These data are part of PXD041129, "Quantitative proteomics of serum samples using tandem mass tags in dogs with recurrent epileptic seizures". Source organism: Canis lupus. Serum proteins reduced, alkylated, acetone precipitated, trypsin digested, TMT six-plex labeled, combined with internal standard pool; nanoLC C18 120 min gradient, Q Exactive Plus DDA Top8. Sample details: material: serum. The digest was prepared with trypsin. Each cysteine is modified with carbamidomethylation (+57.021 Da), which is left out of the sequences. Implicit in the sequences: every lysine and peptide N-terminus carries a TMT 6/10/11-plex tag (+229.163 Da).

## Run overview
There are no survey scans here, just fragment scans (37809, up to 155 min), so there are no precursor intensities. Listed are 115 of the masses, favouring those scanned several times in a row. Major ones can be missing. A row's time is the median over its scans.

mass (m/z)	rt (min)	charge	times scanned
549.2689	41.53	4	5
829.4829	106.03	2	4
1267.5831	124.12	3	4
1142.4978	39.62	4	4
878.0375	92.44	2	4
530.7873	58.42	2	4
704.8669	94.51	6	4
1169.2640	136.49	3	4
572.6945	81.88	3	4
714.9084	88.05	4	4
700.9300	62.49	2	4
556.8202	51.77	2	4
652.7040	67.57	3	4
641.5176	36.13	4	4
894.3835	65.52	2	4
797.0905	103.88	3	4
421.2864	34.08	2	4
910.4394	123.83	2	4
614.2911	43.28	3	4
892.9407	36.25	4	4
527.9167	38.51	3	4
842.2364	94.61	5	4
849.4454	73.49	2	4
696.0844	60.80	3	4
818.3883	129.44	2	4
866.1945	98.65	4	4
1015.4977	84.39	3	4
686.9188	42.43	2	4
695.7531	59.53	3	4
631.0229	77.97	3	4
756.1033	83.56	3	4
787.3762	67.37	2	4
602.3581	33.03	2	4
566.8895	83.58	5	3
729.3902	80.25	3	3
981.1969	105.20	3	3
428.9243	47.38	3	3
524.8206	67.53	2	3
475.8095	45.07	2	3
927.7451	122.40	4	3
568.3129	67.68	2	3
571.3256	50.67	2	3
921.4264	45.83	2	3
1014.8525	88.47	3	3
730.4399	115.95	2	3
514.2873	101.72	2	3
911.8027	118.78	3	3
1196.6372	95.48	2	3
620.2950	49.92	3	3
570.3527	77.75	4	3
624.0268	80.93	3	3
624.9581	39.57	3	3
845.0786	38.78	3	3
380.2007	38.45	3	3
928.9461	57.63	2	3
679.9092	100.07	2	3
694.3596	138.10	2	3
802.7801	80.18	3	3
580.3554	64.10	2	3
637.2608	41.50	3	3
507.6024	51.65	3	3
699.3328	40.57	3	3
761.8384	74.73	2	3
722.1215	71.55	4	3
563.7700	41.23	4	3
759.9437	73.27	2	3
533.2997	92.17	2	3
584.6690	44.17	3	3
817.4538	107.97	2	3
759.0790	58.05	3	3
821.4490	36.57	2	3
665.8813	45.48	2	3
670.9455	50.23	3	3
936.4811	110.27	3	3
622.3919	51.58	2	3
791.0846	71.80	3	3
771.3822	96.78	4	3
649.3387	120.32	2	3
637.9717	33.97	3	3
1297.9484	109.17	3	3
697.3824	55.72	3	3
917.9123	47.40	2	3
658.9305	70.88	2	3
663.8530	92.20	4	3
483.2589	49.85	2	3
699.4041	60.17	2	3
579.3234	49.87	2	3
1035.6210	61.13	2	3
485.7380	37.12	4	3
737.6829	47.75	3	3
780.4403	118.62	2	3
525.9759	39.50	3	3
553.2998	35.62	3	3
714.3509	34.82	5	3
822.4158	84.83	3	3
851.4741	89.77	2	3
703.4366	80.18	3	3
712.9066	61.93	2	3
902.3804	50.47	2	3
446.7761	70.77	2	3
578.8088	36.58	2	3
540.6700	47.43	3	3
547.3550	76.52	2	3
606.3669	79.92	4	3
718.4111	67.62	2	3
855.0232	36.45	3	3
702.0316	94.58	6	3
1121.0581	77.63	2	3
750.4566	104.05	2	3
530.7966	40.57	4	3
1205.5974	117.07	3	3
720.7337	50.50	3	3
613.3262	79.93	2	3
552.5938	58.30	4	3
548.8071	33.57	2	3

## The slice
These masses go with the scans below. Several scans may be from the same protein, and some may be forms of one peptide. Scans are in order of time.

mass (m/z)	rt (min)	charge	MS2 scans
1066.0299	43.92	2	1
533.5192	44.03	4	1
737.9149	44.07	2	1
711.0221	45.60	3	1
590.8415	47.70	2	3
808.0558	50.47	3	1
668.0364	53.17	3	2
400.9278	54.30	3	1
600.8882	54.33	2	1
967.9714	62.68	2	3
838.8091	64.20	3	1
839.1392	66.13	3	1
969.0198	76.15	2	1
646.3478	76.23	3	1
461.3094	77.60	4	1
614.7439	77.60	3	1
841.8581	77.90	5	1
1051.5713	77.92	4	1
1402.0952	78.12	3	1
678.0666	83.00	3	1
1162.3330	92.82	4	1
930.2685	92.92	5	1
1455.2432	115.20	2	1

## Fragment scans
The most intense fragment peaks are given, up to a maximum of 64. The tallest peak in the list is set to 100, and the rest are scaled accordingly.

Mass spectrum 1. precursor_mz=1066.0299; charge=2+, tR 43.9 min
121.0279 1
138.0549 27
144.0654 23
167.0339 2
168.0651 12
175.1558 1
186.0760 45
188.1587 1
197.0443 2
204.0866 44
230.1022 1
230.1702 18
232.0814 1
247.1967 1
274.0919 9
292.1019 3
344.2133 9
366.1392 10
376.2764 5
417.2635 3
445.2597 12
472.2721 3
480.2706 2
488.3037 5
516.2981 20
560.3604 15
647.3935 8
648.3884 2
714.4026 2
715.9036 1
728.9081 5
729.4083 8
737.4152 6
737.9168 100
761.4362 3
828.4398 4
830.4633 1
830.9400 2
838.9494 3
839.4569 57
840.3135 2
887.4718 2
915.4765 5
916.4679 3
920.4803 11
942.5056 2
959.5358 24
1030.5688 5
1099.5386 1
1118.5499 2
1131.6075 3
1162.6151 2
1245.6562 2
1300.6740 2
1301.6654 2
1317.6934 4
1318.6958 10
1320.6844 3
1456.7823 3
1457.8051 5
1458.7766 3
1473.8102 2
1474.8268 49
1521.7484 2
Suggested sequence: NTAPTNSPSK with O-linked sugar of composition HexNAc1Hex1NeuAc1 (+656.228 Da); the site is not settled
Conf.: strong, 90%
Source protein: Fetuin B (FETUB, A0A8P0P135)
Assignments: 138.0549 is HexNAc fragment oxonium; 144.0654 is HexNAc fragment oxonium; 168.0651 is HexNAc-2H2O oxonium; 186.0760 is HexNAc-H2O oxonium; 204.0866 is HexNAc oxonium; 230.1702 is tag ion; 274.0919 is NeuAc-H2O oxonium; 292.1019 is NeuAc oxonium; 344.2133 is b1; 366.1392 is HexHexNAc oxonium; 376.2764 is y1; 417.2635 is a2; 445.2597 is b2; 480.2706 is y7++; 488.3037 is a3; 516.2981 is b3; 560.3604 is y3; 647.3935 is y4; 714.4026 is b5; 737.9168 is Y0++; 761.4362 is y5; 828.4398 is b6; 839.4569 is Y1++; 915.4765 is b7; 942.5056 is y7-NH3; 959.5358 is y7; 1030.5688 is y8; 1131.6075 is y9; 1474.8268 is Y0

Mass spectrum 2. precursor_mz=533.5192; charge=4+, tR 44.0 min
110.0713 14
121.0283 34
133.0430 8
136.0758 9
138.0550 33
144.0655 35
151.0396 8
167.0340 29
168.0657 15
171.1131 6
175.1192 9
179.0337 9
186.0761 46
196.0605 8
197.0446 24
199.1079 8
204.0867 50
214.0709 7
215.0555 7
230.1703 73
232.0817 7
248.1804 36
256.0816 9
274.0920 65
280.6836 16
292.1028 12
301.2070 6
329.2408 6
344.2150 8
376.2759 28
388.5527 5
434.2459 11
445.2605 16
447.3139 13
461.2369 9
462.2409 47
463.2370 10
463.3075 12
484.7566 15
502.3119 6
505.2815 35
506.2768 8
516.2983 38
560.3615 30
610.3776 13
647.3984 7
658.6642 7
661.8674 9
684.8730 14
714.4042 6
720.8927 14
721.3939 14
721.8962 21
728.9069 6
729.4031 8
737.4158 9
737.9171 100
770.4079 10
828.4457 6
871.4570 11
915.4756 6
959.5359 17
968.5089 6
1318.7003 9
Suggested sequence: NTAPTNSPSK with O-linked sugar of composition HexNAc1Hex1NeuAc1 (+656.228 Da) (unlocalised)
Conf.: strong, 90%
Source protein: Fetuin B (FETUB, A0A8P0P135)
Assignments: 138.0550 is HexNAc fragment oxonium; 144.0655 is HexNAc fragment oxonium; 168.0657 is HexNAc-2H2O oxonium; 171.1131 is internal PT-CO; 186.0761 is HexNAc-H2O oxonium; 199.1079 is internal PT; 204.0867 is HexNAc oxonium; 230.1703 is tag ion; 274.0920 is NeuAc-H2O oxonium; 280.6836 is y3++; 292.1028 is NeuAc oxonium; 344.2150 is b1; 376.2759 is y1; 445.2605 is b2; 463.3075 is y2; 516.2983 is b3; 560.3615 is y3; 647.3984 is y4; 714.4042 is b5; 737.9171 is Y0++; 828.4457 is b6; 915.4756 is b7; 959.5359 is y7

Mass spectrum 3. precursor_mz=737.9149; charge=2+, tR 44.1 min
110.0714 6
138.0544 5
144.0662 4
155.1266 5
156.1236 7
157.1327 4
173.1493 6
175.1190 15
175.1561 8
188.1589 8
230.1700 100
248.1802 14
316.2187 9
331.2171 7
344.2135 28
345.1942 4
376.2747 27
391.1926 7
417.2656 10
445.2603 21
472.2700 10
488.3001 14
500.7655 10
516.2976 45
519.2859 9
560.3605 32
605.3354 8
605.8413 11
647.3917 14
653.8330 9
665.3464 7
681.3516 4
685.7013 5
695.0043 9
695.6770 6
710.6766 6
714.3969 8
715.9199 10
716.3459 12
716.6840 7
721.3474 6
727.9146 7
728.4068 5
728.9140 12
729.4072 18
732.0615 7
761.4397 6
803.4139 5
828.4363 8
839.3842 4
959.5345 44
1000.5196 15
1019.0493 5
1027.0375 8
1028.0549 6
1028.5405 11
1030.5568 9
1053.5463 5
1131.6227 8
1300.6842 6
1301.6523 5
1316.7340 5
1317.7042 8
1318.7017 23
Suggested sequence: NTAPTNSPSK
Conf.: very strong, 99%
Source protein: Fetuin B (FETUB, A0A8P0P135)
Assignments: 230.1700 is tag ion; 316.2187 is a1; 344.2135 is b1; 376.2747 is y1; 417.2656 is a2; 445.2603 is b2; 488.3001 is a3; 516.2976 is b3; 560.3605 is y3; 647.3917 is y4; 714.3969 is b5; 728.9140 is prec-H2O++; 729.4072 is prec-NH3++; 761.4397 is y5; 828.4363 is b6; 959.5345 is y7; 1131.6227 is y9

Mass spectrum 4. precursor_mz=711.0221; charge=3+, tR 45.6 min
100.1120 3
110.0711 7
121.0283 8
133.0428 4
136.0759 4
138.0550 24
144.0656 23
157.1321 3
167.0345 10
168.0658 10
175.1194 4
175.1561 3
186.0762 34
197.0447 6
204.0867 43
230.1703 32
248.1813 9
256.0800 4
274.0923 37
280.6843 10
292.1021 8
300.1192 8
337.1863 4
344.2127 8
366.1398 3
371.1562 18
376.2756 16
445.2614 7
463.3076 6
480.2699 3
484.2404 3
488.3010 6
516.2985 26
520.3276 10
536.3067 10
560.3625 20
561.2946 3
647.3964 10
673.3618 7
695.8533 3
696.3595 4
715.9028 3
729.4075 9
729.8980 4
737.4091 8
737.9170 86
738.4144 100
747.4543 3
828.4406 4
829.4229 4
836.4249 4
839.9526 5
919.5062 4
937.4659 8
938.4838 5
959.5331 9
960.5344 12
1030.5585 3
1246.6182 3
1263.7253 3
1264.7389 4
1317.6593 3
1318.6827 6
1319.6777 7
Suggested sequence: NTAPTNSPSK + O-linked sugar of composition HexNAc1Hex1NeuAc1 (+656.228 Da) (site open)
Conf.: strong, 90%
Source protein: Fetuin B (FETUB, A0A8P0P135)
Assignments: 138.0550 is HexNAc fragment oxonium; 144.0656 is HexNAc fragment oxonium; 168.0658 is HexNAc-2H2O oxonium; 186.0762 is HexNAc-H2O oxonium; 204.0867 is HexNAc oxonium; 230.1703 is tag ion; 274.0923 is NeuAc-H2O oxonium; 280.6843 is y3++; 292.1021 is NeuAc oxonium; 344.2127 is b1; 366.1398 is HexHexNAc oxonium; 376.2756 is y1; 445.2614 is b2; 463.3076 is y2; 480.2699 is y7++; 488.3010 is a3; 516.2985 is b3; 560.3625 is y3; 647.3964 is y4; 737.9170 is Y0++; 738.4144 is Y0++ isotope; 828.4406 is b6; 959.5331 is y7

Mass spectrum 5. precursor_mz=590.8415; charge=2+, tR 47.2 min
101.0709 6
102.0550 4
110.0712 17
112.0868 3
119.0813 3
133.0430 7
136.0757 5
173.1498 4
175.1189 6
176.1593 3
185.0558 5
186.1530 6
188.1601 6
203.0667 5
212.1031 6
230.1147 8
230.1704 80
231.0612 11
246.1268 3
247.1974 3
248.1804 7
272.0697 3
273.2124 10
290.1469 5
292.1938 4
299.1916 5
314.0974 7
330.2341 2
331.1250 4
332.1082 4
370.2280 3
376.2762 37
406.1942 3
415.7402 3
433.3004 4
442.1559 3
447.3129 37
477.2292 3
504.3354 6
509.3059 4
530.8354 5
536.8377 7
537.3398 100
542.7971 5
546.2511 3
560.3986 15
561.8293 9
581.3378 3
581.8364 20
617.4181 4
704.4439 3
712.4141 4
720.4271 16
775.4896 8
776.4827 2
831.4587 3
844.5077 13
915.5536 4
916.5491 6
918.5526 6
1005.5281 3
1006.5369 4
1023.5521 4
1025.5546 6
Suggested sequence: CSSVAAK
Conf.: weak, 40%
Source protein: N-acetylaspartylglutamate synthase (A0A8C0Z392), if the peptide is right
Assignments: 133.0430 is imm. C(cam); 230.1704 is tag ion; 376.2762 is y1; 447.3129 is y2; 477.2292 is b2; 546.2511 is b3-H2O; 581.8364 is prec-H2O++; 617.4181 is y4; 704.4439 is y5

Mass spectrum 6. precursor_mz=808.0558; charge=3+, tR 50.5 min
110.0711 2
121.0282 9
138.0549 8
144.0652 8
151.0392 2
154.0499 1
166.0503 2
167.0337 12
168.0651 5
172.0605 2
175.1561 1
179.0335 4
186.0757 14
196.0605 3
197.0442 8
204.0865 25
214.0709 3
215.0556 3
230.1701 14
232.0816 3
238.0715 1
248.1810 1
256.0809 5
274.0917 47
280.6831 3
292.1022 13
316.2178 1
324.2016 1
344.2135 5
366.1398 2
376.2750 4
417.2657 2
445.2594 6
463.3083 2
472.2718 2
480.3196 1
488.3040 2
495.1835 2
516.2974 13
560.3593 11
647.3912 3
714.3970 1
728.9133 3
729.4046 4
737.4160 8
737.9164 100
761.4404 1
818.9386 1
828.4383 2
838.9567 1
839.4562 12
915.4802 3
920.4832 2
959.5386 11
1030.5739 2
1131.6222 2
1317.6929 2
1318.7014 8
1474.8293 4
Suggested sequence: NTAPTNSPSK plus O-linked sugar of composition HexNAc1Hex1NeuAc2 (+947.323 Da), site not determined
Conf.: strong, 90%
Source protein: Fetuin B (FETUB, A0A8P0P135)
Assignments: 138.0549 is HexNAc fragment oxonium; 144.0652 is HexNAc fragment oxonium; 168.0651 is HexNAc-2H2O oxonium; 186.0757 is HexNAc-H2O oxonium; 204.0865 is HexNAc oxonium; 230.1701 is tag ion; 274.0917 is NeuAc-H2O oxonium; 280.6831 is y3++; 292.1022 is NeuAc oxonium; 316.2178 is a1; 324.2016 is y4++; 344.2135 is b1; 366.1398 is HexHexNAc oxonium; 376.2750 is y1; 417.2657 is a2; 445.2594 is b2; 463.3083 is y2; 488.3040 is a3; 516.2974 is b3; 560.3593 is y3; 647.3912 is y4; 714.3970 is b5; 737.9164 is Y0++; 761.4404 is y5; 828.4383 is b6; 839.4562 is Y1++; 915.4802 is b7; 959.5386 is y7; 1030.5739 is y8; 1131.6222 is y9; 1474.8293 is Y0

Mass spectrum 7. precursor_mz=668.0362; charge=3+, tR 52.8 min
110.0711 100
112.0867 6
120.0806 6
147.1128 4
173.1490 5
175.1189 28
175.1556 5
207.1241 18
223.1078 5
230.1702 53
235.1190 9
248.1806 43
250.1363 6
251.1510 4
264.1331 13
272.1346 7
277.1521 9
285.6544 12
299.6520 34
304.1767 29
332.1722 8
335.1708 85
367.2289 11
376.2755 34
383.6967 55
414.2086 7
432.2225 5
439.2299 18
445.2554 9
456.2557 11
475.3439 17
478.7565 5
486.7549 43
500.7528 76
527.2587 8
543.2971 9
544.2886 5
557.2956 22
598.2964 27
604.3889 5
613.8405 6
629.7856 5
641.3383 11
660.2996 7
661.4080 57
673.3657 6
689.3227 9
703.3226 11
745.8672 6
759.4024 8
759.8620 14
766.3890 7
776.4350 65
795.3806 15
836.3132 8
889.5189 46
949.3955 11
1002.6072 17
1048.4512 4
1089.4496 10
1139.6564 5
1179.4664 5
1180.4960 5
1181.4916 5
Suggested sequence: no reliable match

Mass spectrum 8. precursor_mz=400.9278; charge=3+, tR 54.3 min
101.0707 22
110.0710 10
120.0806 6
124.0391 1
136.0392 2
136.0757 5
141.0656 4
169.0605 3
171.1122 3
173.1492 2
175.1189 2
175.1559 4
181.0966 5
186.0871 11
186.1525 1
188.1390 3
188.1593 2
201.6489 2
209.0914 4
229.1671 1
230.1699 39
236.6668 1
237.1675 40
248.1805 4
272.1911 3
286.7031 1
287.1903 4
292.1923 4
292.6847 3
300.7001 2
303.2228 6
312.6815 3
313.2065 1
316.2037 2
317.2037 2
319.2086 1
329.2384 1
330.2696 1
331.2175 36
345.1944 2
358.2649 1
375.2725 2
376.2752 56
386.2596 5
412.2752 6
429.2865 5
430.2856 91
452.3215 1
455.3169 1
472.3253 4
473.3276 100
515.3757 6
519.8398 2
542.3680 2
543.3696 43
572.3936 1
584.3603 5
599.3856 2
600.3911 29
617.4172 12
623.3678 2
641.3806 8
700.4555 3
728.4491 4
Suggested sequence: TVLGQPK
Conf.: very strong, 99%
Source protein: Ig-like domain-containing protein (A0A8C0PF25)
Assignments: 101.0707 is imm. Q; 171.1122 is internal LG; 186.0871 is internal GQ; 230.1699 is tag ion; 237.1675 is y2++; 292.6847 is y3-NH3++; 303.2228 is a1; 331.2175 is b1; 358.2649 is y1-H2O; 376.2752 is y1; 412.2752 is b2-H2O; 430.2856 is b2; 455.3169 is y2-H2O; 473.3276 is y2; 515.3757 is a3; 543.3696 is b3; 572.3936 is a4; 584.3603 is y3-NH3; 600.3911 is b4; 641.3806 is y4-NH3; 700.4555 is a5; 728.4491 is b5

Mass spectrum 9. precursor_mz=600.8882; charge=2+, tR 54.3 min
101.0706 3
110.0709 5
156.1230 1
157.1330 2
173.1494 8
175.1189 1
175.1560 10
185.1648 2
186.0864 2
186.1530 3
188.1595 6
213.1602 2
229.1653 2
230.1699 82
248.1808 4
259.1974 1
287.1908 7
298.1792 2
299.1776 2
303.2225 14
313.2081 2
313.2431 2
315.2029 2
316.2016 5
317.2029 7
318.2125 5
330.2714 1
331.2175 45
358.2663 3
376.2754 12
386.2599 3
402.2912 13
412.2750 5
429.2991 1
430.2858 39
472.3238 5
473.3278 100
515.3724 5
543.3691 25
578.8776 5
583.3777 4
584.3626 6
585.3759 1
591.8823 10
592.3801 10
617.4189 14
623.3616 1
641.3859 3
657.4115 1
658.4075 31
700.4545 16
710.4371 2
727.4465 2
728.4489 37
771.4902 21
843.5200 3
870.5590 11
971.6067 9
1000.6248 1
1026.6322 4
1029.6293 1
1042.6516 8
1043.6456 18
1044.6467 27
The same neutral mass as scan 8, at another charge and at about the same time. Recurring here: that scan's b1, b2, b3, b5, y1 and y2.
Suggested sequence: TVLGQPK
Conf.: very strong, 98%
Source protein: Ig-like domain-containing protein (A0A8C0PF25)
Assignments: 101.0706 is imm. Q; 185.1648 is internal VL-CO; 186.0864 is internal GQ; 213.1602 is internal VL; 230.1699 is tag ion; 303.2225 is a1; 331.2175 is b1; 358.2663 is y1-H2O; 376.2754 is y1; 402.2912 is a2; 412.2750 is b2-H2O; 430.2858 is b2; 473.3278 is y2; 515.3724 is a3; 543.3691 is b3; 583.3777 is y3-H2O; 584.3626 is y3-NH3; 591.8823 is prec-H2O++; 592.3801 is prec-NH3++; 641.3859 is y4-NH3; 658.4075 is y4; 700.4545 is a5; 710.4371 is b5-H2O; 728.4489 is b5; 771.4902 is y5; 870.5590 is y6

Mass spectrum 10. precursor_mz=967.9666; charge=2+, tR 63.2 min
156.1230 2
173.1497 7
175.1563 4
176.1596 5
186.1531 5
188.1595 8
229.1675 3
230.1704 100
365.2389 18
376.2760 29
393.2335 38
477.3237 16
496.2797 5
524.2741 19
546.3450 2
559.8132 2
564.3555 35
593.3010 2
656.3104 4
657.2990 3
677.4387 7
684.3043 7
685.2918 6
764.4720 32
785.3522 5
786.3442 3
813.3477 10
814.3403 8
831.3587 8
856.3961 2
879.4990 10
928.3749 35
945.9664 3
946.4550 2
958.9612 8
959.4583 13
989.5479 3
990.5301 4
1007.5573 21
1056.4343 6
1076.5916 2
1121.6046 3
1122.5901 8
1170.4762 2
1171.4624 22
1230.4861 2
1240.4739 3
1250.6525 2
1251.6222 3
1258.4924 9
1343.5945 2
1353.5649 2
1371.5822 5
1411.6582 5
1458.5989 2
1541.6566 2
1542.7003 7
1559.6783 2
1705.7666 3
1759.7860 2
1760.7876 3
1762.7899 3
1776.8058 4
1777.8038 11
Suggested sequence: no peptide assigned

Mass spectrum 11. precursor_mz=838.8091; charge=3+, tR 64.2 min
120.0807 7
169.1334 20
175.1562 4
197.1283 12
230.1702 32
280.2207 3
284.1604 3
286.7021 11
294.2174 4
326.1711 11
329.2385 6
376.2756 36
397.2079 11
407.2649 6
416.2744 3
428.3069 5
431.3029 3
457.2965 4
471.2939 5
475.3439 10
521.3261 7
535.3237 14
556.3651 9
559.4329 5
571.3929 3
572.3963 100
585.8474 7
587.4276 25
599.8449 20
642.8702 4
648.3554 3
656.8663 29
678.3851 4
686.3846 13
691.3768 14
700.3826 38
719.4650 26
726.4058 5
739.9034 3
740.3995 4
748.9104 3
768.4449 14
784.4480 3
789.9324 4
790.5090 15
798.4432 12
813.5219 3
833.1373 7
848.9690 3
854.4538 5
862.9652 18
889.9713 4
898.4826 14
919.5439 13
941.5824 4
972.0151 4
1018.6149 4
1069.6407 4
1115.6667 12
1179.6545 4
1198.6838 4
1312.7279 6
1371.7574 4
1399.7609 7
Suggested sequence: KPEGAQENSPVEAFPVK
Conf.: very strong, 99%
Source protein: Fetuin B (FETUB, A0A8P0P135)
Assignments: 120.0807 is imm. F; 169.1334 is internal PV-CO; 197.1283 is internal PV; 230.1702 is tag ion; 284.1604 is internal SPV; 286.7021 is y3++; 294.2174 is b1++; 326.1711 is internal PVE; 376.2756 is y1; 397.2079 is internal PVEA; 407.2649 is b3++; 471.2939 is b5++; 475.3439 is y2; 535.3237 is b6++; 559.4329 is a1; 572.3963 is y3; 587.4276 is b1; 599.8449 is b7++; 648.3554 is b8-NH3++; 656.8663 is b8++; 691.3768 is b9-H2O++; 700.3826 is b9++; 719.4650 is y4; 739.9034 is b10-H2O++; 740.3995 is b10-NH3++; 748.9104 is b10++; 789.9324 is b11-NH3++; 790.5090 is y5; 798.4432 is b11++; 813.5219 is b3; 833.1373 is prec-NH3+++; 854.4538 is b12-NH3++; 862.9652 is b12++; 889.9713 is b13-NH3++; 898.4826 is b13++; 919.5439 is y6; 941.5824 is b5; 972.0151 is b14++; 1018.6149 is y7; 1069.6407 is b6; 1115.6667 is y8; 1198.6838 is b7; 1312.7279 is b8; 1371.7574 is a9; 1399.7609 is b9

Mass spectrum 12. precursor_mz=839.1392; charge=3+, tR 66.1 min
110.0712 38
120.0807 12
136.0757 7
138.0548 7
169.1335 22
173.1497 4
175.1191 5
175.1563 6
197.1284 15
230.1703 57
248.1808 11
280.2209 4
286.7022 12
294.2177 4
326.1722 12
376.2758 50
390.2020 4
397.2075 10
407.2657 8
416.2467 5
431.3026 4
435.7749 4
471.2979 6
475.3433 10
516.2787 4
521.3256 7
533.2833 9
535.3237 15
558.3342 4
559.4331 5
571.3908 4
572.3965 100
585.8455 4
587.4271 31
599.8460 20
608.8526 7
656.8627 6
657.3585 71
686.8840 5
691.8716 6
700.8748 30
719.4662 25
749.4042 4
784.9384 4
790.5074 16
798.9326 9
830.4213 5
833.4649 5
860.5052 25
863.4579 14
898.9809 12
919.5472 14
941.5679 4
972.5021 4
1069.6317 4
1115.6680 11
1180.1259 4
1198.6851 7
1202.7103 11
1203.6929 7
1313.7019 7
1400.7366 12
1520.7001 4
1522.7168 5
Against scan 11, the neutral mass is about 0.99 Da heavier. Shared peaks include scan 11's y1, y2, y3, y3++, y4, y5, y6 and y8. Moved by the same mass, divided by the ion's charge: scan 11's b8 to 1313.7019, b8++ to 657.3585, b9 to 1400.7366, b9++ to 700.8748, b10++ to 749.4042.
Suggested sequence: KPEGAQEN(deam)SPVEAFPVK
Conf.: very strong, 99%
Source protein: Fetuin B (FETUB, A0A8P0P135)
Assignments: 120.0807 is imm. F; 169.1335 is internal PV-CO; 197.1284 is internal PV; 230.1703 is tag ion; 286.7022 is y3++; 294.2177 is b1++; 326.1722 is internal PVE; 376.2758 is y1; 397.2075 is internal PVEA; 407.2657 is b3++; 435.7749 is b4++; 471.2979 is b5++; 475.3433 is y2; 535.3237 is b6++; 558.3342 is y8++; 559.4331 is a1; 572.3965 is y3; 587.4271 is b1; 599.8460 is b7++; 657.3585 is b8++; 691.8716 is b9-H2O++; 700.8748 is b9++; 719.4662 is y4; 749.4042 is b10++; 790.5074 is y5; 798.9326 is b11++; 833.4649 is prec-NH3+++; 863.4579 is b12++; 898.9809 is b13++; 919.5472 is y6; 972.5021 is b14++; 1069.6317 is b6; 1115.6680 is y8; 1198.6851 is b7; 1202.7103 is y9; 1313.7019 is b8; 1400.7366 is b9

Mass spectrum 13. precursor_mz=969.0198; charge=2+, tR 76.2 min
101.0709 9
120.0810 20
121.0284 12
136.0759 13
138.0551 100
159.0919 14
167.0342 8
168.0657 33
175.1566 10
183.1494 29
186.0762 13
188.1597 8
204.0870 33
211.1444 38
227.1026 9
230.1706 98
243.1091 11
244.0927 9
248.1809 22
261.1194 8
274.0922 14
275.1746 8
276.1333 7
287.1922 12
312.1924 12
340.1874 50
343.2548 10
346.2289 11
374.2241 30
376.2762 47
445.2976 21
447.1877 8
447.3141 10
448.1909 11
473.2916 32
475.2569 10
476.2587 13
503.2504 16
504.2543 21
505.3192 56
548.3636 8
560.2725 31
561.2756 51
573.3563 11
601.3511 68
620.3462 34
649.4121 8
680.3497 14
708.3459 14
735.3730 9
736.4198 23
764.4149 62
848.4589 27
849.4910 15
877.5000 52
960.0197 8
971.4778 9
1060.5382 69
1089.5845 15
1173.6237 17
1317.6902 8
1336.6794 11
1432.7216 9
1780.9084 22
Suggested sequence: GSVQYLPDLDDEK
Conf.: very strong, 99%
Source protein: Fetuin B (FETUB, A0A8P0P135)
Assignments: 101.0709 is imm. Q; 136.0759 is imm. Y; 183.1494 is internal LP-CO; 211.1444 is internal LP; 230.1706 is tag ion; 287.1922 is b1; 346.2289 is a2; 374.2241 is b2; 376.2762 is y1; 445.2976 is a3; 473.2916 is b3; 505.3192 is y2; 573.3563 is a4; 601.3511 is b4; 620.3462 is y3; 735.3730 is y4; 736.4198 is a5; 764.4149 is b5; 848.4589 is y5; 877.5000 is b6; 960.0197 is prec-H2O++; 1060.5382 is y7; 1089.5845 is b8; 1173.6237 is y8; 1317.6902 is b10; 1336.6794 is y9; 1432.7216 is b11

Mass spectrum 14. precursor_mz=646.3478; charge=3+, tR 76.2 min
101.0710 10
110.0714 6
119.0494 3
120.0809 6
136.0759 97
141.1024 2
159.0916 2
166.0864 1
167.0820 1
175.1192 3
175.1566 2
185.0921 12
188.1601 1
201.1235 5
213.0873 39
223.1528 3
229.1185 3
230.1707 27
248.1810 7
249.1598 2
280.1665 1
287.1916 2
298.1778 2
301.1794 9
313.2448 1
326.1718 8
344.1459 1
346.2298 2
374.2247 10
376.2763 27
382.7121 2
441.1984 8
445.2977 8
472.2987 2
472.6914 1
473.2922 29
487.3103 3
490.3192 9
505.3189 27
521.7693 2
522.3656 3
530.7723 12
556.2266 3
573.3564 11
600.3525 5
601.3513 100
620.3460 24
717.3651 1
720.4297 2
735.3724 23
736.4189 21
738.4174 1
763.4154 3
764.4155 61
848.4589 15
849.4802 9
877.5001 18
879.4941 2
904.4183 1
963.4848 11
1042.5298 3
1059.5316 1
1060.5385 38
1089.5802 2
The same neutral mass as scan 13, at another charge and at about the same time. Shared peaks include that scan's b6, b8, y1, y2, y3, y4, y5 and y7.
Suggested sequence: GSVQYLPDLDDEK
Conf.: very strong, 99%
Source protein: Fetuin B (FETUB, A0A8P0P135)
Assignments: 101.0710 is imm. Q; 136.0759 is imm. Y; 185.0921 is internal PD-CO; 201.1235 is internal DL-CO; 213.0873 is internal PD; 229.1185 is internal DL; 230.1707 is tag ion; 287.1916 is b1; 326.1718 is internal LPD; 344.1459 is internal DLD; 346.2298 is a2; 374.2247 is b2; 376.2763 is y1; 441.1984 is internal PDLD; 445.2977 is a3; 473.2922 is b3; 487.3103 is y2-H2O; 505.3189 is y2; 521.7693 is y7-H2O++; 530.7723 is y7++; 556.2266 is internal PDLDD; 573.3564 is a4; 601.3513 is b4; 620.3460 is y3; 717.3651 is y4-H2O; 735.3724 is y4; 736.4189 is a5; 764.4155 is b5; 848.4589 is y5; 877.5001 is b6; 963.4848 is y6; 1042.5298 is y7-H2O; 1060.5385 is y7; 1089.5802 is b8

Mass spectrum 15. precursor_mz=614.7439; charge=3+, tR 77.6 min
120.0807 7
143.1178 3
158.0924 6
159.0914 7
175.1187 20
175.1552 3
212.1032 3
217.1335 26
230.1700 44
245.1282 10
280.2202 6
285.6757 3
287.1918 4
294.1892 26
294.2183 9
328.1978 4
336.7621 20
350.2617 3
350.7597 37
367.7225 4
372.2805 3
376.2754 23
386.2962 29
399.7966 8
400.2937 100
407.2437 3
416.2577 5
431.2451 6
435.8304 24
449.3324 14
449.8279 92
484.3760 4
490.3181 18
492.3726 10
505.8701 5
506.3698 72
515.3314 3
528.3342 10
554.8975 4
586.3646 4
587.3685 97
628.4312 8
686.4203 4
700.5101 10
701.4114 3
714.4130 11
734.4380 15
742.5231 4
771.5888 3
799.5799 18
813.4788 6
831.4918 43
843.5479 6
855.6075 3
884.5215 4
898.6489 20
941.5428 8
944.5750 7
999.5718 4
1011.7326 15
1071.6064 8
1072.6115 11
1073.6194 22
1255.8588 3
Suggested sequence: KLVVLPFPNK
Conf.: very strong, 99%
Source protein: Fetuin B (FETUB, A0A8P0P135)
Assignments: 120.0807 is imm. F; 212.1032 is internal PN; 217.1335 is internal PF-CO; 230.1700 is tag ion; 245.1282 is internal PF; 285.6757 is y3-NH3++; 294.1892 is y3++; 294.2183 is b1++; 350.7597 is b2++; 367.7225 is y4++; 376.2754 is y1; 400.2937 is b3++; 449.8279 is b4++; 490.3181 is y2; 506.3698 is b5++; 554.8975 is b6++; 587.3685 is y3; 628.4312 is b7++; 700.5101 is b2; 734.4380 is y4; 771.5888 is a3; 799.5799 is b3; 831.4918 is y5; 898.6489 is b4; 944.5750 is y6; 1011.7326 is b5; 1255.8588 is b7

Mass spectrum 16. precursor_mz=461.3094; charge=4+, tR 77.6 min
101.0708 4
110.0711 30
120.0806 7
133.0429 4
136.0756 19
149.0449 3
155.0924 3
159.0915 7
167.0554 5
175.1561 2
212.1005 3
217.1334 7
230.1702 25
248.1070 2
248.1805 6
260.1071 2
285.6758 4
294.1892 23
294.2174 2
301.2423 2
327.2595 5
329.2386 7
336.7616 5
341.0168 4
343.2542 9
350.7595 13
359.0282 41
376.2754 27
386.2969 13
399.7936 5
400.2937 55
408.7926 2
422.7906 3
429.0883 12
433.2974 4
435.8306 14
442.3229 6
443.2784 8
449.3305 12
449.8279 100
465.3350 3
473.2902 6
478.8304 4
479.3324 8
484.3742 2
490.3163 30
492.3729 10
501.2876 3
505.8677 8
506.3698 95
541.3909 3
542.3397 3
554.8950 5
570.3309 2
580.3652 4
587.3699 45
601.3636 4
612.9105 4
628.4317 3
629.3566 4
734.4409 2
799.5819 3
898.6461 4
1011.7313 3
The same neutral mass as scan 15, at another charge and at about the same time. Shared peaks include scan 15's b5++, b6++, b7++, y1, y2, y3, y3++ and y4.
Suggested sequence: KLVVLPFPNK
Conf.: very strong, 99%
Source protein: Fetuin B (FETUB, A0A8P0P135)
Assignments: 120.0806 is imm. F; 230.1702 is tag ion; 285.6758 is y3-NH3++; 294.1892 is y3++; 294.2174 is b1++; 350.7595 is b2++; 376.2754 is y1; 400.2937 is b3++; 449.8279 is b4++; 473.2902 is y2-NH3; 490.3163 is y2; 506.3698 is b5++; 554.8950 is b6++; 587.3699 is y3; 628.4317 is b7++; 734.4409 is y4; 799.5819 is b3; 898.6461 is b4; 1011.7313 is b5

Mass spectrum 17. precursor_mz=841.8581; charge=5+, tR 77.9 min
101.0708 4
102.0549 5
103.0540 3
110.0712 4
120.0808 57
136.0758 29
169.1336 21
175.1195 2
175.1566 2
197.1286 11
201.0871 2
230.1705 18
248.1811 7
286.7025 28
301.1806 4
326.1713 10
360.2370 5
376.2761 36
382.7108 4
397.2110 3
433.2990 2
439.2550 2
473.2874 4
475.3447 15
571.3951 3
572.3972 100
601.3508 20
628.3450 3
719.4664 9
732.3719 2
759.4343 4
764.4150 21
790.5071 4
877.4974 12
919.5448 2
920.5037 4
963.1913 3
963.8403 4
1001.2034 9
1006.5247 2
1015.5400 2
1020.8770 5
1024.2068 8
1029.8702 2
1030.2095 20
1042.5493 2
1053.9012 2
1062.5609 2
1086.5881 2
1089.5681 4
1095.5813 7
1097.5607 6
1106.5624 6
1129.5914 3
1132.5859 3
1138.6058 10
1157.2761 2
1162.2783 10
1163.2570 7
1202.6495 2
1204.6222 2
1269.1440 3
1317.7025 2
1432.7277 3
Suggested sequence: GSVQYLPDLDDEKKPEGAQENSPVEAFPVK selected as M+2
Conf.: moderate, 65%
Other contenders: GSVQYLPDLDDEKKPEGAQEN(deam)SPVEAFPVK selected as M+1, very weak, 25%; GSVQYLPDLDDEKKPEGAQ(deam)ENSPVEAFPVK selected as M+1, very weak, 5%
Either deamidation, or the instrument picked a heavier isotope.
Source protein: Fetuin B (FETUB, A0A8P0P135)
Assignments, assuming the first: 101.0708 is imm. Q; 102.0549 is imm. E; 120.0808 is imm. F; 136.0758 is imm. Y; 169.1336 is internal PV-CO; 197.1286 is internal PV; 201.0871 is internal EA; 230.1705 is tag ion; 286.7025 is y3++; 326.1713 is internal LPD; 360.2370 is y4++; 376.2761 is y1; 397.2110 is internal PVEA; 439.2550 is internal LPDL; 473.2874 is b3; 475.3447 is y2; 572.3972 is y3; 601.3508 is b4; 719.4664 is y4; 759.4343 is b14+++; 764.4150 is b5; 790.5071 is y5; 877.4974 is b6; 919.5448 is y6; 963.1913 is b20+++; 1001.2034 is b21+++; 1030.2095 is b22+++; 1062.5609 is b23+++; 1089.5681 is b8; 1095.5813 is b24+++; 1138.6058 is b25+++; 1162.2783 is b26+++; 1202.6495 is b9; 1317.7025 is b10; 1432.7277 is b11

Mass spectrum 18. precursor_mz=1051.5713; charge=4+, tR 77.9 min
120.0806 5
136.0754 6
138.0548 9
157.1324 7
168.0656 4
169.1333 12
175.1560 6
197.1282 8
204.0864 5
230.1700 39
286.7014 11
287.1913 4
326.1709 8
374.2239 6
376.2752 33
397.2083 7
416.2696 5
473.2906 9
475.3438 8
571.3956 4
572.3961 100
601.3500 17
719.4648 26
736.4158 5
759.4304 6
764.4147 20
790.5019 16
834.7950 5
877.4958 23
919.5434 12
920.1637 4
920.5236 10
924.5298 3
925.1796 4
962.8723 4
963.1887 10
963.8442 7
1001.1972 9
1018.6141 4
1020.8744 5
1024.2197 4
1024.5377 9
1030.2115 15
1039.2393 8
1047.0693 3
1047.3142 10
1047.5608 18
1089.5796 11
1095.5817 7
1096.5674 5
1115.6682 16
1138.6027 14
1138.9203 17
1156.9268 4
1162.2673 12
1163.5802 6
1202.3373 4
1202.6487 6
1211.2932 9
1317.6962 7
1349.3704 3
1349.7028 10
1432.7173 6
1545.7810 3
Against scan 11, this peptide measures about 1688.85 Da heavier. Shared peaks include scan 11's y2, y3, y3++, y4, y5, y6, y7 and y8.
Suggested sequence: GSVQYLPDLDDEKKPEGAQENSPVEAFPVK
Conf.: very strong, 99%
Source protein: Fetuin B (FETUB, A0A8P0P135)
Assignments: 120.0806 is imm. F; 136.0754 is imm. Y; 169.1333 is internal PV-CO; 197.1282 is internal PV; 230.1700 is tag ion; 286.7014 is y3++; 287.1913 is b1; 326.1709 is internal LPD; 374.2239 is b2; 376.2752 is y1; 397.2083 is internal PVEA; 473.2906 is b3; 475.3438 is y2; 572.3961 is y3; 601.3500 is b4; 719.4648 is y4; 736.4158 is a5; 759.4304 is b14+++; 764.4147 is b5; 790.5019 is y5; 834.7950 is b16+++; 877.4958 is b6; 919.5434 is y6; 920.1637 is b19+++; 924.5298 is y19+++; 962.8723 is y20+++; 963.1887 is b20+++; 1001.1972 is b21+++; 1018.6141 is y7; 1030.2115 is b22+++; 1047.0693 is prec-H2O++++; 1047.3142 is prec-NH3++++; 1047.5608 is prec-NH3++++ isotope; 1089.5796 is b8; 1095.5817 is b24+++; 1115.6682 is y8; 1138.6027 is b25+++; 1162.2673 is b26+++; 1202.6487 is b9; 1211.2932 is b27+++; 1317.6962 is b10; 1432.7173 is b11

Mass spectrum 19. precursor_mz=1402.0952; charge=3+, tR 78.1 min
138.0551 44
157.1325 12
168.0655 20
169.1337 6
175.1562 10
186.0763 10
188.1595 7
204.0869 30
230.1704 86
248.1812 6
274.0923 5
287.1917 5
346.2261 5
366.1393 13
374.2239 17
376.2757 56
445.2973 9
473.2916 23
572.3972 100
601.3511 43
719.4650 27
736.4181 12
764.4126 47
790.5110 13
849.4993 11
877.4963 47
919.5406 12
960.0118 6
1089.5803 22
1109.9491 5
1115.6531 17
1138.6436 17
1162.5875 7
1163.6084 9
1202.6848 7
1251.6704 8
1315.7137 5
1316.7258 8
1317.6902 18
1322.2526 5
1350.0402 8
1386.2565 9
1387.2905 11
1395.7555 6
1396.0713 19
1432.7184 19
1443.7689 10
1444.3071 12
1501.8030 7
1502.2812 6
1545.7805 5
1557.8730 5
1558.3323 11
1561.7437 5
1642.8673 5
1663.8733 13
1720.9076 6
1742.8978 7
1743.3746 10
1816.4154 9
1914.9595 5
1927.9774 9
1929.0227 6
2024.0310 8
Suggested sequence: GSVQYLPDLDDEKKPEGAQENSPVEAFPVK selected as M+1
Conf.: very strong, 98%
Source protein: Fetuin B (FETUB, A0A8P0P135)
Assignments: 230.1704 is tag ion; 287.1917 is b1; 346.2261 is a2; 374.2239 is b2; 376.2757 is y1; 445.2973 is a3; 473.2916 is b3; 572.3972 is y3; 601.3511 is b4; 719.4650 is y4; 736.4181 is a5; 764.4126 is b5; 790.5110 is y5; 849.4993 is a6; 877.4963 is b6; 919.5406 is y6; 960.0118 is b13++; 1089.5803 is b8; 1115.6531 is y8; 1138.6436 is b14++; 1202.6848 is b9; 1251.6704 is b16++; 1315.7137 is b18++; 1316.7258 is y10; 1317.6902 is b10; 1386.2565 is y19++; 1395.7555 is prec-H2O+++; 1396.0713 is prec-NH3+++; 1432.7184 is b11; 1443.7689 is y20++; 1557.8730 is y22++; 1561.7437 is b12; 1642.8673 is b24++; 1663.8733 is y24++; 1742.8978 is b26++; 1816.4154 is b27++; 1927.9774 is y16

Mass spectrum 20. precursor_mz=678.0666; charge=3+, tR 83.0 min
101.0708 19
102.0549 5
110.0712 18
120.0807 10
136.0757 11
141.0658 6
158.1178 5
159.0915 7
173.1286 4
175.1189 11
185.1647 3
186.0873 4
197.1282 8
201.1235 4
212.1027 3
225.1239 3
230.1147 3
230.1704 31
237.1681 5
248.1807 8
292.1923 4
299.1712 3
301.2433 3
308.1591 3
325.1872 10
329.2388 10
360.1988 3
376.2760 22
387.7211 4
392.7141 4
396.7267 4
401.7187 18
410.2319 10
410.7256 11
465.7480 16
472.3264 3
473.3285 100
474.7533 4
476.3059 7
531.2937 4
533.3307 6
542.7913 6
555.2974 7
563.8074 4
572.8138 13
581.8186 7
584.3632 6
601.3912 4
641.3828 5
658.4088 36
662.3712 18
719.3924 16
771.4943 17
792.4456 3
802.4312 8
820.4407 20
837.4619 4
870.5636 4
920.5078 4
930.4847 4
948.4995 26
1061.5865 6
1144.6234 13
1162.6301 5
Relative to scan 9, this peptide measures about 831.42 Da heavier. The peaks in common include that scan's y1, y2, y4, y5 and y6. Moved by the same mass: that scan's b1 to 1162.6301 (b9 here).
Suggested sequence: VFGEGTQLTVLGQPK
Conf.: very strong, 99%
Source protein: Ig-like domain-containing protein (A0A8C0PF25)
Assignments: 101.0708 is imm. Q; 102.0549 is imm. E; 120.0807 is imm. F; 173.1286 is internal TV-CO; 186.0873 is internal GQ; 201.1235 is internal TV; 212.1027 is internal TQ-H2O; 230.1147 is internal TQ; 230.1704 is tag ion; 237.1681 is y2++; 299.1712 is internal LGQ; 301.2433 is a1; 329.2388 is b1; 376.2760 is y1; 473.3285 is y2; 476.3059 is b2; 533.3307 is b3; 584.3632 is y3-NH3; 601.3912 is y3; 641.3828 is y4-NH3; 658.4088 is y4; 662.3712 is b4; 719.3924 is b5; 771.4943 is y5; 792.4456 is a6; 802.4312 is b6-H2O; 820.4407 is b6; 870.5636 is y6; 920.5078 is a7; 930.4847 is b7-H2O; 948.4995 is b7; 1061.5865 is b8; 1144.6234 is b9-H2O; 1162.6301 is b9

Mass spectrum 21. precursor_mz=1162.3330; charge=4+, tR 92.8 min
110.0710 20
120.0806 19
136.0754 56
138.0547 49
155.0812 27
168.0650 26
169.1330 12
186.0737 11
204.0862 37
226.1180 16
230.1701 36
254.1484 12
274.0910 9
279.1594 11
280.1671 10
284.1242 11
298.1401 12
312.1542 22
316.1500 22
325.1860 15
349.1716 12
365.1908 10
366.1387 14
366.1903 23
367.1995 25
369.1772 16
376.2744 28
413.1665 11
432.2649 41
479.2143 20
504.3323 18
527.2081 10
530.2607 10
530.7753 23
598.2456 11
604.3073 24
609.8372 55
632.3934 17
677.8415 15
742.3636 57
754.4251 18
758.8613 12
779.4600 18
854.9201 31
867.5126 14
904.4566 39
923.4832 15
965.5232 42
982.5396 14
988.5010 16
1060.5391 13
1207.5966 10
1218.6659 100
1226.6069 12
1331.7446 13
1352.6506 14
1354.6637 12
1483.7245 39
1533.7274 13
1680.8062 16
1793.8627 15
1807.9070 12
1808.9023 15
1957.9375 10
Suggested sequence: FVSVTCHFFEPQVPAPGEENASASQGPVDLPGVGEFQQK selected as M+1
Conf.: moderate, 80%
Other contenders: FVSVTCHFFEPQVPAPGEEN(deam)ASASQGPVDLPGVGEFQQK, very weak, 5%
Either deamidation, or the instrument picked a heavier isotope.
Source protein: Fetuin B (FETUB, A0A8P0P135)
Assignments, assuming the first: 110.0710 is imm. H; 120.0806 is imm. F; 155.0812 is internal PG; 226.1180 is internal PQ; 230.1701 is tag ion; 254.1484 is internal GPV; 284.1242 is internal PGE; 312.1542 is internal PVD; 325.1860 is internal PQV; 369.1772 is internal GPVD; 376.2744 is y1; 413.1665 is internal PGEE; 504.3323 is y2; 527.2081 is internal PGEEN; 530.7753 is b7++; 598.2456 is internal PGEENA; 604.3073 is b8++; 609.8372 is y9++; 632.3934 is y3; 677.8415 is b9++; 742.3636 is b10++; 779.4600 is y4; 854.9201 is b12++; 904.4566 is b13++; 923.4832 is b6; 965.5232 is y6; 988.5010 is b15++; 1060.5391 is b7; 1207.5966 is b8; 1218.6659 is y9; 1331.7446 is y10; 1354.6637 is b9; 1483.7245 is b10; 1807.9070 is b13; 1808.9023 is b13 isotope

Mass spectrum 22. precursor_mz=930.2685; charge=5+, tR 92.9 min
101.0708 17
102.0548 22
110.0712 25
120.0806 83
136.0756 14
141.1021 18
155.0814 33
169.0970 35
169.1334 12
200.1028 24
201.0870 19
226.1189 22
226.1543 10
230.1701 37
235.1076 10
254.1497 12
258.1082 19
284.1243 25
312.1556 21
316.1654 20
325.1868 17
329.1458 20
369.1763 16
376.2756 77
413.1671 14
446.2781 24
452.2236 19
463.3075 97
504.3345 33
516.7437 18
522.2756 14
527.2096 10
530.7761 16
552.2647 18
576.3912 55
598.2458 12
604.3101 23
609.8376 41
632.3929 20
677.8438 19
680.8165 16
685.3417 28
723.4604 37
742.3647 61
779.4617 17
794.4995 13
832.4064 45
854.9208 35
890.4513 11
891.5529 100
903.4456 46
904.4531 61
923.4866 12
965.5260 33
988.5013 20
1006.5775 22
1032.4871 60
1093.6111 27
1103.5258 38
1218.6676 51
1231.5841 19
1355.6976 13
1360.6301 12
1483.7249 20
Suggested sequence: FVSVTCHFFEPQVPAPGEENASASQGPVDLPGVGEFQQK selected as M+2
Conf.: moderate, 80%
Other contenders: FVSVTCHFFEPQVPAPGEEN(deam)ASASQGPVDLPGVGEFQQK selected as M+1, very weak, 5%
Either deamidation, or the instrument picked a heavier isotope.
Source protein: Fetuin B (FETUB, A0A8P0P135)
Assignments, assuming the first: 101.0708 is imm. Q; 102.0548 is imm. E; 110.0712 is imm. H; 120.0806 is imm. F; 226.1189 is internal APG; 230.1701 is tag ion; 254.1497 is internal GPV; 284.1243 is internal PGE; 312.1556 is internal PVD; 325.1868 is internal PQV; 369.1763 is internal GPVD; 376.2756 is y1; 413.1671 is internal PGEE; 504.3345 is y2; 527.2096 is internal PGEEN; 530.7761 is b7++; 598.2458 is internal PGEENA; 604.3101 is b8++; 609.8376 is y9++; 632.3929 is y3; 677.8438 is b9++; 742.3647 is b10++; 779.4617 is y4; 854.9208 is b12++; 904.4531 is b13++; 923.4866 is b6; 965.5260 is y6; 988.5013 is b15++; 1218.6676 is y9; 1483.7249 is b10

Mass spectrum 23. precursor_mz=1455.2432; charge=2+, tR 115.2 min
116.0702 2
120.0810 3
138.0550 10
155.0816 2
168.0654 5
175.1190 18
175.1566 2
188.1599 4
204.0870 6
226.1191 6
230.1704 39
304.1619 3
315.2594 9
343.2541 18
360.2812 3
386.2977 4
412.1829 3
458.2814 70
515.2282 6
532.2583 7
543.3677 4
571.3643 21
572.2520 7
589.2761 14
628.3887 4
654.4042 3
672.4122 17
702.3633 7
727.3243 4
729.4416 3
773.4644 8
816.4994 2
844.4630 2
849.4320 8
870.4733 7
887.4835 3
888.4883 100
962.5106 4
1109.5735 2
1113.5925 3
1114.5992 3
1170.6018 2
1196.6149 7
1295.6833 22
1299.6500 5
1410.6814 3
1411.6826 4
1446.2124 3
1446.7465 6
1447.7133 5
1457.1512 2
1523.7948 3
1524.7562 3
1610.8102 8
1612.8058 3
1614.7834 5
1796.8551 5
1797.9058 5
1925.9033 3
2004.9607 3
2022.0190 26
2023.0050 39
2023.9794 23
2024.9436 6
Suggested sequence: LDLTTDPQGESLDVSFLFLGPMER
Conf.: very strong, 99%
Source protein: Fetuin B (FETUB, A0A8P0P135)
Assignments: 120.0810 is imm. F; 155.0816 is internal GP; 175.1190 is y1; 226.1191 is internal PQ; 230.1704 is tag ion; 304.1619 is y2; 315.2594 is a1; 343.2541 is b1; 412.1829 is internal PQGE; 458.2814 is b2; 515.2282 is y4-NH3; 532.2583 is y4; 543.3677 is a3; 571.3643 is b3; 572.2520 is y5-NH3; 589.2761 is y5; 654.4042 is b4-H2O; 672.4122 is b4; 702.3633 is y6; 773.4644 is b5; 849.4320 is y7; 870.4733 is b6-H2O; 888.4883 is b6; 962.5106 is y8; 1109.5735 is y9; 1113.5925 is b8; 1114.5992 is b8 isotope; 1170.6018 is b9; 1196.6149 is y10; 1295.6833 is y11; 1299.6500 is b10; 1410.6814 is y12; 1411.6826 is y12 isotope; 1446.2124 is prec-H2O++; 1446.7465 is prec-NH3++; 1523.7948 is y13; 1610.8102 is y14; 1614.7834 is b13; 1796.8551 is y16; 2004.9607 is y18-NH3; 2022.0190 is y18

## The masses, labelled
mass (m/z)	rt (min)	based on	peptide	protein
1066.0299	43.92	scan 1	NTAPTNSPSK with O-linked sugar of composition HexNAc1Hex1NeuAc1 (+656.228 Da) (unlocalised)	FETUB
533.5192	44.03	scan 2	NTAPTNSPSK plus O-linked sugar of composition HexNAc1Hex1NeuAc1 (+656.228 Da), site not determined	FETUB
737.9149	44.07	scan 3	NTAPTNSPSK	FETUB
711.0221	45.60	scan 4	NTAPTNSPSK and O-linked sugar of composition HexNAc1Hex1NeuAc1 (+656.228 Da), position not fixed by the fragments	FETUB
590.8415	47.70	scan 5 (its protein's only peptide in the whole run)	CSSVAAK (only a guess)	N-acetylaspartylglutamate synthase (A0A8C0Z392), if the peptide is right (rests on one peptide)
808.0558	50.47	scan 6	NTAPTNSPSK, carrying O-linked sugar of composition HexNAc1Hex1NeuAc2 (+947.323 Da) at an undetermined site	FETUB
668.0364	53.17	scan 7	not assigned	-
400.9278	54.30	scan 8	TVLGQPK	Ig-like domain-containing protein (A0A8C0PF25)
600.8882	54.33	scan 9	TVLGQPK	Ig-like domain-containing protein (A0A8C0PF25)
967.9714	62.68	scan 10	not assigned	-
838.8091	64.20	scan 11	KPEGAQENSPVEAFPVK	FETUB
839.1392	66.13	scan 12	KPEGAQEN(deam)SPVEAFPVK	FETUB
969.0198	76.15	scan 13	GSVQYLPDLDDEK	FETUB
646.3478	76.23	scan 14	GSVQYLPDLDDEK	FETUB
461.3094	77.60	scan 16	KLVVLPFPNK	FETUB
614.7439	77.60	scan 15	KLVVLPFPNK	FETUB
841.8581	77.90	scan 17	GSVQYLPDLDDEKKPEGAQENSPVEAFPVK selected as M+2 (uncertain)	FETUB
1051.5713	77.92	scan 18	GSVQYLPDLDDEKKPEGAQENSPVEAFPVK	FETUB
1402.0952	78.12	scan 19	GSVQYLPDLDDEKKPEGAQENSPVEAFPVK selected as M+1	FETUB
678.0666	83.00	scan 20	VFGEGTQLTVLGQPK	Ig-like domain-containing protein (A0A8C0PF25)
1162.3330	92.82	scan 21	FVSVTCHFFEPQVPAPGEENASASQGPVDLPGVGEFQQK selected as M+1 (uncertain)	FETUB
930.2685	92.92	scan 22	FVSVTCHFFEPQVPAPGEENASASQGPVDLPGVGEFQQK selected as M+2 (uncertain)	FETUB
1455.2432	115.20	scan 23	LDLTTDPQGESLDVSFLFLGPMER	FETUB

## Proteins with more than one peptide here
- Scans 1, 2, 3, 4, 6, 11, 12, 13, 14, 15, 16, 17, 18, 19, 21, 22 and 23: 7 peptides of Fetuin B (FETUB, A0A8P0P135). These scans cover residues 248-296 and 301-364 of its 385 residues.
- Scans 8, 9 and 20: 2 peptides of Ig-like domain-containing protein (A0A8C0PF25). These scans cover residues 125-139 of its 244 residues.